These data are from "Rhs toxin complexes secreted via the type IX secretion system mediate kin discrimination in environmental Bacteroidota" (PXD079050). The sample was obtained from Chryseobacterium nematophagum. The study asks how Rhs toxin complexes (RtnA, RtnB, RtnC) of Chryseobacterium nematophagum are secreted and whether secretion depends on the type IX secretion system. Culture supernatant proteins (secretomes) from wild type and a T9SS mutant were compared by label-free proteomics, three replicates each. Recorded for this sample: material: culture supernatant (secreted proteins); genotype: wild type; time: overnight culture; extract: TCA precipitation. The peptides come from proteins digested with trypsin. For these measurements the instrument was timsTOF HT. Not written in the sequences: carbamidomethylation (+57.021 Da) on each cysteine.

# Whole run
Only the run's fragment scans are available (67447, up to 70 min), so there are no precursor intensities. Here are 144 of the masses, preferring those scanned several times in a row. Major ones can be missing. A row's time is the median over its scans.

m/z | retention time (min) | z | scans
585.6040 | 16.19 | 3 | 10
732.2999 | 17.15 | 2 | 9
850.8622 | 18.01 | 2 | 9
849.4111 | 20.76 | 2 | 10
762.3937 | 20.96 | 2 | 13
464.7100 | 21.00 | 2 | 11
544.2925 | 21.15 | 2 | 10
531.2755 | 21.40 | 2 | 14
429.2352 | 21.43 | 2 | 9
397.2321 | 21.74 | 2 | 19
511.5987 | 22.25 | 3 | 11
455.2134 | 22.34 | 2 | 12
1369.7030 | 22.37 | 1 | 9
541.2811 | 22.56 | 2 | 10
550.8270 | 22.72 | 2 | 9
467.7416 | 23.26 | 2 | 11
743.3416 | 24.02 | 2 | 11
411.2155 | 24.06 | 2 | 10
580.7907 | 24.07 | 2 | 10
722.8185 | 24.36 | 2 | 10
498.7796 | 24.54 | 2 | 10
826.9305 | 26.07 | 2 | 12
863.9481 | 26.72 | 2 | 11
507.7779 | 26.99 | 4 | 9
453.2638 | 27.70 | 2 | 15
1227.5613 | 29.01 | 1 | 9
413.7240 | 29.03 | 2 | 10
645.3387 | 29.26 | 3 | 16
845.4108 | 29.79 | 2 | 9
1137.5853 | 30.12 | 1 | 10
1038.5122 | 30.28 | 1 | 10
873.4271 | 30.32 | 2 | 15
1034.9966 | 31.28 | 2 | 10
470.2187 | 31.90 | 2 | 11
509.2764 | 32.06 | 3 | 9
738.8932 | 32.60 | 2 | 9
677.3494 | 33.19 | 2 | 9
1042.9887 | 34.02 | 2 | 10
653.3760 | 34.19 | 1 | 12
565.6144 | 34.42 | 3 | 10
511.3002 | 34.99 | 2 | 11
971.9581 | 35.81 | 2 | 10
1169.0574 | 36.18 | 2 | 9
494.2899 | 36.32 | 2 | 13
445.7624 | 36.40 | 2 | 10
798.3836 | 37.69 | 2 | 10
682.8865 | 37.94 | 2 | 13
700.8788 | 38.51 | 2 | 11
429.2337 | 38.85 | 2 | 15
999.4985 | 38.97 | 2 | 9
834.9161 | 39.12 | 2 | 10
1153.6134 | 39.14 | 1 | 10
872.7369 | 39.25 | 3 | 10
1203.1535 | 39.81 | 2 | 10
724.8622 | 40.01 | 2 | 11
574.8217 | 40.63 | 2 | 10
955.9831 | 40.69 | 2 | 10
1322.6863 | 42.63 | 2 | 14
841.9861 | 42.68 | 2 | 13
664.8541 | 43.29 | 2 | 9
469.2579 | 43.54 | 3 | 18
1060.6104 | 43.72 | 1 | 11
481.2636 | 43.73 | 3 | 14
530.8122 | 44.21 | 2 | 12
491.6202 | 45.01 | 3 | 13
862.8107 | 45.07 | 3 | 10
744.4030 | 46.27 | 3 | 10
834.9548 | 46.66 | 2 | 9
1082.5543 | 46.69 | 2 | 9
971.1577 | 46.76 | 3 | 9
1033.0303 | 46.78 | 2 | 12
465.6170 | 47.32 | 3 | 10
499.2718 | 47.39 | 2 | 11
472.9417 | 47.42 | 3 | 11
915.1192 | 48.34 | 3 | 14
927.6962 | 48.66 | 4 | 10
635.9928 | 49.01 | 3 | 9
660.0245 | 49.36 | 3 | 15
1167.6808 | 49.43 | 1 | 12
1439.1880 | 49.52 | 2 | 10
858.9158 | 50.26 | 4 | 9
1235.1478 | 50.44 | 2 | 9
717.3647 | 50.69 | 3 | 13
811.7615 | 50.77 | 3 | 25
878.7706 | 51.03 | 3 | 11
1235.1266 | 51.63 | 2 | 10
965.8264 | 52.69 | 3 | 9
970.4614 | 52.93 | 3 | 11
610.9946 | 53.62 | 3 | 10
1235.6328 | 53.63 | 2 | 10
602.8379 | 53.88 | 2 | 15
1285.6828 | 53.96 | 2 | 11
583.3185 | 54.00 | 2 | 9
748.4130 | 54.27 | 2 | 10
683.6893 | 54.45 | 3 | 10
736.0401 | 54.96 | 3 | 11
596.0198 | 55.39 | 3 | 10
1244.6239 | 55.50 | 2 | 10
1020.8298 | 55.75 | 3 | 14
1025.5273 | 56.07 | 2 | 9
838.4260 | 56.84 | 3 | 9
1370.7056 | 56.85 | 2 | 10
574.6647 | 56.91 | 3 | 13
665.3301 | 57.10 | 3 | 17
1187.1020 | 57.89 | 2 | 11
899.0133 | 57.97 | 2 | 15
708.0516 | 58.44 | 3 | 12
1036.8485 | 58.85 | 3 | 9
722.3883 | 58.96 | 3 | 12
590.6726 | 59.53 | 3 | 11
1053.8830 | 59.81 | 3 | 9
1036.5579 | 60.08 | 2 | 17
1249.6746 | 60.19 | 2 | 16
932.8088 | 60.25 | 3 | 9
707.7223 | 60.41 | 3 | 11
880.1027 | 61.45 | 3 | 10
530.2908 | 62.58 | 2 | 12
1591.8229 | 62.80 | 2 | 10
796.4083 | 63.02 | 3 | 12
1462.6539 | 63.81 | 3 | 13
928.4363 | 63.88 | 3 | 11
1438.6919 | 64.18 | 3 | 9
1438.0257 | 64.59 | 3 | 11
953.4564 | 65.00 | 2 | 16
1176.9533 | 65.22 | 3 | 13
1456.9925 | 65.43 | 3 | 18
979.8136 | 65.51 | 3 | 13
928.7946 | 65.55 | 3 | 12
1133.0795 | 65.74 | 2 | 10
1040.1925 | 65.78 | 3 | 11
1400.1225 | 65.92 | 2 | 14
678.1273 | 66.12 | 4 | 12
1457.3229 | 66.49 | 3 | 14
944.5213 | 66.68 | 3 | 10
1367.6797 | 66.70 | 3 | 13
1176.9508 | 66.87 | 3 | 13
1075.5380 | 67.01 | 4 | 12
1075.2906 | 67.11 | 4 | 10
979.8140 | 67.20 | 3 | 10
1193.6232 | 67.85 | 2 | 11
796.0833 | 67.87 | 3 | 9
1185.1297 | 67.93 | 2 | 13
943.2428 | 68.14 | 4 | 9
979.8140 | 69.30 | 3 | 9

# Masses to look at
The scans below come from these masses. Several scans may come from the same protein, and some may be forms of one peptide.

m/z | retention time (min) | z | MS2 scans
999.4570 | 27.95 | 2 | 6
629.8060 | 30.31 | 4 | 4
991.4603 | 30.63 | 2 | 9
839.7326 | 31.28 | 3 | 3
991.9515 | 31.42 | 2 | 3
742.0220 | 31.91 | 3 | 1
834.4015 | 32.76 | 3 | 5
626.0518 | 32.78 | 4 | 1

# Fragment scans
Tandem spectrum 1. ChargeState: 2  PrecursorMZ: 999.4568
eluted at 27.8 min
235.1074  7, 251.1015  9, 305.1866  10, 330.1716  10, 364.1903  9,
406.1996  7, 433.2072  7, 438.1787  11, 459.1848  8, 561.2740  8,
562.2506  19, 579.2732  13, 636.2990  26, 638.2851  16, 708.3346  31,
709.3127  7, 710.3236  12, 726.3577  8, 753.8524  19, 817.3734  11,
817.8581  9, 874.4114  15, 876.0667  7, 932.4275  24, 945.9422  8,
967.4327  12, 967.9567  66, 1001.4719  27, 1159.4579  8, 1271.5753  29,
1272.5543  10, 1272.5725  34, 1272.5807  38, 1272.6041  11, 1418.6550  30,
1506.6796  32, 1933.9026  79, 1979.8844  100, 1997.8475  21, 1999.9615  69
Best hit: SYIQSFPNQ(deam)GHTM(ox)NASAK (40%); or SYIQSFPN(deam)QGHTM(ox)NASAK (25%); or SYIQSFPNQGHTM(ox)N(deam)ASAK (15%)
Positional isomers that this scan does not fully resolve.
Ions assigned (first sequence): y3 +SAK 305.1866 | y9 932.4275 | y12 +PNQ(deam) 1272.5725 | y13++ +F 710.3236 | y14 +S 1506.6796 | y14++ 753.8524 | y15++ +Q 817.8581 | y16++ +I 874.4114 | b2 +SY 251.1015 | b3 +I 364.1903 | b5 +QS 579.2732 | b6 +F 726.3577 | b5-H2O 561.2740 | b5-NH3 562.2506 | b6-H2O 708.3346 | b6-NH3 709.3127 | NQ(deam)GH internal 438.1787

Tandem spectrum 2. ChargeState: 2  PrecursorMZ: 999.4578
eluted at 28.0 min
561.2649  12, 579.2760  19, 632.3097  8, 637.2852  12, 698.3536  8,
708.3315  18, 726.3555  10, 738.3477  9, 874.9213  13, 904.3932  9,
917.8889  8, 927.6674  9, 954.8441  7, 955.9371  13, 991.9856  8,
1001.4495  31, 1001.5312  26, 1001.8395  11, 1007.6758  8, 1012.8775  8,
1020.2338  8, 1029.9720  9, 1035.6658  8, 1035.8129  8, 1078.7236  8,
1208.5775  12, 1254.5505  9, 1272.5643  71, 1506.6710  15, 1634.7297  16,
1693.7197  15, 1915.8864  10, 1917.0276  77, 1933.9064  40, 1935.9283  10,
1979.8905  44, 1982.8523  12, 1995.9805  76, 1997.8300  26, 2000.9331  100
Best hit: SYIQSFPN(deam)QGHTM(ox)NASAK (45%); or SYIQSFPNQ(deam)GHTM(ox)NASAK (40%)
Positional isomers that this scan does not fully resolve.
Ions assigned (first sequence): y6 637.2852 | y7 +T 738.3477 | y12 1272.5643 | y14 +SF 1506.6710 | y15 +Q 1634.7297 | y17++ +YI 955.9371 | b5 579.2760 | b6 +F 726.3555 | b15 1693.7197 | y12-H2O 1254.5505 | b5-H2O 561.2649 | b6-H2O 708.3315 | b17-NH3++ 917.8889 | a6 698.3536

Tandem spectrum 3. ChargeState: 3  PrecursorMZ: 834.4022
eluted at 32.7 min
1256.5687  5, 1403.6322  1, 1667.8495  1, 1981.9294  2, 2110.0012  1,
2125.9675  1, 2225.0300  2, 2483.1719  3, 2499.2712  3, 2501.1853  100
Best hit: YIDKSYIQSFPNQ(deam)GHTMNASAK (30%); or YIDKSYIQSFPNQGHTMN(deam)ASAK (30%); or YIDKSYIQSFPN(deam)QGHTMNASAK (25%)
Positional isomers that this scan does not fully resolve.
Ions assigned (first sequence): y12 1256.5687 | y13 +F 1403.6322 | y19 2110.0012 | y20 +D 2225.0300 | b18 2125.9675 | prec 2501.1853

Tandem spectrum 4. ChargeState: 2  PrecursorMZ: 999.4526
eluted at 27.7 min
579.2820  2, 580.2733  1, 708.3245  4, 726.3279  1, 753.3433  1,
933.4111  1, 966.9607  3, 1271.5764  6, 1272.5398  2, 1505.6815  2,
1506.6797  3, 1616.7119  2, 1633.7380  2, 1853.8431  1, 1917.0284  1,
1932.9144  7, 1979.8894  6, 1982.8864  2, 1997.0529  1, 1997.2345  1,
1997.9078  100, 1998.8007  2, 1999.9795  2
Best hit: SYIQSFPNQGHTM(ox)NASAK with an M+1 precursor (55%)
Ions assigned: y12 1271.5764 | y14 +SF 1505.6815 | y14++ 753.3433 | y15 +Q 1633.7380 | b5 579.2820 | y15-NH3 1616.7119 | prec-CH4SO++ 966.9607 | y14 M+1 1506.6797

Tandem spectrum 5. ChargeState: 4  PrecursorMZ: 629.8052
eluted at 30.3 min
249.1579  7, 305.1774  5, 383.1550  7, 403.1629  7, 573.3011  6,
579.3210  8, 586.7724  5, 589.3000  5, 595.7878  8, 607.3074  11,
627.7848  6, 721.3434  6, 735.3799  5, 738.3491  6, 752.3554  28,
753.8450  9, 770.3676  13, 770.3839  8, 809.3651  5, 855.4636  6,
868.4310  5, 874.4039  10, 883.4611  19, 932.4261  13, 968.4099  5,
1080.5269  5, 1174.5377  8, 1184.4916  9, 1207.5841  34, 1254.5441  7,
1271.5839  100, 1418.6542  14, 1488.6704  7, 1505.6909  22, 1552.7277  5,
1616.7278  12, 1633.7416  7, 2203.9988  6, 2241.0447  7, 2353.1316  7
Best hit: YIDKSYIQSFPNQGHTM(ox)NASAK (99%)
Ions assigned: y3 +SAK 305.1774 | y7 738.3491 | y9 +GH 932.4261 | y11 +NQ 1174.5377 | y12 +P 1271.5839 | y13 +F 1418.6542 | y14 +S 1505.6909 | y15 +Q 1633.7416 | y21 2353.1316 | b5 607.3074 | b6 +Y 770.3676 | b7 +I 883.4611 | y6-CH4SO 573.3011 | y9-CH4SO 868.4310 | y12-CH4SO 1207.5841 | y12-NH3 1254.5441 | y12-NH3++ 627.7848 | y14-NH3 1488.6704 | y15-NH3 1616.7278 | b5-H2O 589.3000 | b6-H2O 752.3554 | b9-H2O 1080.5269 | a2 249.1579 | a7 855.4636

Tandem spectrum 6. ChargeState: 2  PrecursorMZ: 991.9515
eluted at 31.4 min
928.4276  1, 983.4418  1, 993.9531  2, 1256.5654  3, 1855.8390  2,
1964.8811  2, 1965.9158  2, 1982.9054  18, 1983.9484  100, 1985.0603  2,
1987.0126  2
Best hit: SYIQ(deam)SFPNQ(deam)GHTMNASAK (20%); or SYIQ(deam)SFPN(deam)QGHTMNASAK (15%); or SYIQ(deam)SFPNQGHTMN(deam)ASAK (15%); or SYIQSFPNQGHTMN(deam)ASAK with an M+1 precursor (5%)
Ions assigned (first sequence): y12 1256.5654 | prec-NH3++ 983.4418

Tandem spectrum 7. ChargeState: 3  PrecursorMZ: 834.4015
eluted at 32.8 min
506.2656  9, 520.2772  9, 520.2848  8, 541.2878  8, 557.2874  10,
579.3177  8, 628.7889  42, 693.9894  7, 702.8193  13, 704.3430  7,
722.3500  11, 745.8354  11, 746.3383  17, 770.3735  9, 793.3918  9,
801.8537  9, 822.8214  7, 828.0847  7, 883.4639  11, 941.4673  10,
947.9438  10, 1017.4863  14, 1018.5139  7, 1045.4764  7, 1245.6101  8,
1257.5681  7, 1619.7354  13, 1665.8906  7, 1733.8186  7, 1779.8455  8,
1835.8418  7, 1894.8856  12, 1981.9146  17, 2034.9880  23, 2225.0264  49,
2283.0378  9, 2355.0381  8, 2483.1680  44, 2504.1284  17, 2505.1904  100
Best hit: YIDKSYIQSFPNQ(deam)GHTMNASAK (95%)
Ions assigned: y7 722.3500 | y10 +Q(deam)GH 1045.4764 | y12++ +PN 628.7889 | y14++ +SF 745.8354 | y17 +YIQ 1894.8856 | y17++ 947.9438 | y18 +S 1981.9146 | y20 +DK 2225.0264 | b4 520.2772 | b6 +SY 770.3735 | b7 +I 883.4639 | b8++ +Q 506.2656 | b10 +SF 1245.6101 | b13++ +PNQ(deam) 793.3918 | b15 +GH 1779.8455 | b21 2355.0381 | y7-H2O 704.3430 | y14++ M+1 746.3383

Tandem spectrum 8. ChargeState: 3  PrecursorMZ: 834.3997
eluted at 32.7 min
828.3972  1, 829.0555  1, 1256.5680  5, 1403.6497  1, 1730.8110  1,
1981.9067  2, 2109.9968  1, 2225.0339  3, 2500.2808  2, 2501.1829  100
Best hit: YIDKSYIQSFPNQ(deam)GHTMNASAK (20%); or YIDKSYIQSFPN(deam)QGHTMNASAK (20%); or YIDKSYIQSFPNQGHTMN(deam)ASAK (15%)
Positional isomers that this scan does not fully resolve.
Ions assigned (first sequence): y12 1256.5680 | y13 +F 1403.6497 | y18 1981.9067 | y19 +K 2109.9968 | y20 +D 2225.0339 | prec-H2O+++ 828.3972 | prec 2501.1829

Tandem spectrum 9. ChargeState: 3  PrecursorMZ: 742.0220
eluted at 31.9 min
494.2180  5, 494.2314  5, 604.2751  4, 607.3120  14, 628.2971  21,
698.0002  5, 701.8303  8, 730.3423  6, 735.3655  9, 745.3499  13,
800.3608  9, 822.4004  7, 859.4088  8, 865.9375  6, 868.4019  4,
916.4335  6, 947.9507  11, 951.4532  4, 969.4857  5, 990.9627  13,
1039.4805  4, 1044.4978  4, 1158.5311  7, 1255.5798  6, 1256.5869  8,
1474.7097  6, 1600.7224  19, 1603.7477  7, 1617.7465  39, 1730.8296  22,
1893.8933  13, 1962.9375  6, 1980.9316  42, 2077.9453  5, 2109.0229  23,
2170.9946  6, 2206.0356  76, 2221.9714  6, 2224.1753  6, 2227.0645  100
Best hit: DKSYIQSFPNQGHTMNASAK (99%)
Ions assigned: y8 859.4088 | y9 +G 916.4335 | y10 +Q 1044.4978 | y11 +N 1158.5311 | y12 +P 1255.5798 | y12++ 628.2971 | y13++ +F 701.8303 | y14++ +S 745.3499 | y15 +Q 1617.7465 | y16 +I 1730.8296 | y17 +Y 1893.8933 | y18 +S 1980.9316 | y18++ 990.9627 | y19 +K 2109.0229 | b4 494.2180 | b5 +I 607.3120 | b6 +Q 735.3655 | b7 +S 822.4004 | b14 1603.7477 | b19 2077.9453 | b19++ 1039.4805 | y6-NH3 604.2751 | y15-NH3 1600.7224 | y15-H2O++ 800.3608 | y18-H2O 1962.9375 | b8-H2O 951.4532 | y12 M+1 1256.5869

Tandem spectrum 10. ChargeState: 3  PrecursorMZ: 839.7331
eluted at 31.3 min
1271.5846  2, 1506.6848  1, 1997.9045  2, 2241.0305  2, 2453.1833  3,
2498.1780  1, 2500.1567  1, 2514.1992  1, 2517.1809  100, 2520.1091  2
Best hit: YIDKSYIQ(deam)SFPNQGHTM(ox)NASAK (25%); or YIDKSYIQSFPNQGHTM(ox)NASAK with an M+1 precursor (20%)
The extra dalton could be deamidation or an isotope peak.
Ions assigned (first sequence): y12 1271.5846 | y18 1997.9045 | y20 +DK 2241.0305 | prec 2517.1809

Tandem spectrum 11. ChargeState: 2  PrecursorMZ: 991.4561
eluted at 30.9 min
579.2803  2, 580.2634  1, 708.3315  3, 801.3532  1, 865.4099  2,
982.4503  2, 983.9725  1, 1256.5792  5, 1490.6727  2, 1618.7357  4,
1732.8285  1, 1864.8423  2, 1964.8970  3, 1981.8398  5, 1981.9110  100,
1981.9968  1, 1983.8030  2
Best hit: SYIQSFPNQ(deam)GHTMNASAK (35%); or SYIQSFPNQGHTMN(deam)ASAK (25%); or SYIQSFPN(deam)QGHTMNASAK (25%)
Positional isomers that this scan does not fully resolve.
Ions assigned (first sequence): y11++ 580.2634 | y12 +P 1256.5792 | y14 +SF 1490.6727 | y15 +Q 1618.7357 | b5 579.2803 | y15-NH3++ 801.3532 | b6-H2O 708.3315 | prec-H2O++ 982.4503 | prec 1981.9110

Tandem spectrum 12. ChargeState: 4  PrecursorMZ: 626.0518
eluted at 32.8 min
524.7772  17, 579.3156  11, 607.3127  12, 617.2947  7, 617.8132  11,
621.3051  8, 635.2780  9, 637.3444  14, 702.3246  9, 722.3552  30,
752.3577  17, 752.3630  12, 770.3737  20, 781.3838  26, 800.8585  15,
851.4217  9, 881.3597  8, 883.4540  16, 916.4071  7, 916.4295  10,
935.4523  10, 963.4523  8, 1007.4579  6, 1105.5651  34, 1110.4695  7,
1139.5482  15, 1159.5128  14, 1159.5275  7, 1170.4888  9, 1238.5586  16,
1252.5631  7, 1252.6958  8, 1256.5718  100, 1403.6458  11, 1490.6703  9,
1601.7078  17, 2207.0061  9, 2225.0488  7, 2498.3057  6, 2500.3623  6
The same neutral mass as scan 7, in a different charge state and at about the same time. A modification may sit on another residue here, which would move the fragments between the two sites. Shared peaks include scan 7's b6, b7, y7 and y20.
Best hit: YIDKSYIQSFPN(deam)QGHTMNASAK (60%); or YIDKSYIQSFPNQ(deam)GHTMNASAK (40%)
Positional isomers that this scan does not fully resolve.
Ions assigned (first sequence): y6 621.3051 | y7 +T 722.3552 | y9 +GH 916.4295 | y11 +N(deam)Q 1159.5128 | y12 +P 1256.5718 | y13 +F 1403.6458 | y13++ 702.3246 | y14 +S 1490.6703 | y20 2225.0488 | b5 607.3127 | b6 +Y 770.3737 | b7 +I 883.4540 | y12-H2O 1238.5586 | y15-NH3 1601.7078 | y15-H2O++ 800.8585 | y20-H2O 2207.0061 | b6-H2O 752.3630 | a5 579.3156

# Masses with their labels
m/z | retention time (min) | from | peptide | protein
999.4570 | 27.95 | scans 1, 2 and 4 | SYIQSFPNQGHTM(ox)NASAK with an M+1 precursor (uncertain) | Alpha/beta hydrolase (A0A3M7LG72), if the peptide is right
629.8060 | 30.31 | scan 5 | YIDKSYIQSFPNQGHTM(ox)NASAK | Alpha/beta hydrolase (A0A3M7LG72)
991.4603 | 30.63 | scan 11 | SYIQSFPNQ(deam)GHTMNASAK (site uncertain) | Alpha/beta hydrolase (A0A3M7LG72)
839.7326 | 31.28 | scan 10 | YIDKSYIQ(deam)SFPNQGHTM(ox)NASAK (only a guess) | Alpha/beta hydrolase (A0A3M7LG72), if the peptide is right
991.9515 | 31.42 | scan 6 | SYIQ(deam)SFPNQ(deam)GHTMNASAK (only a guess) | Alpha/beta hydrolase (A0A3M7LG72), if the peptide is right
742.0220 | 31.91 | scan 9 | DKSYIQSFPNQGHTMNASAK | Alpha/beta hydrolase (A0A3M7LG72)
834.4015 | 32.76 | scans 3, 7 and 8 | YIDKSYIQSFPNQ(deam)GHTMNASAK | Alpha/beta hydrolase (A0A3M7LG72)
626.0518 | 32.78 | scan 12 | YIDKSYIQSFPN(deam)QGHTMNASAK (site uncertain) | Alpha/beta hydrolase (A0A3M7LG72)

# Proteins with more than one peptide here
- Scans 2, 3, 5, 7, 9, 11 and 12: 3 peptides of Alpha/beta hydrolase (D1632_03905, A0A3M7LG72). These scans cover residues 281-302 of its 315 residues. Scans 1, 4, 6, 8 and 10 may belong here too.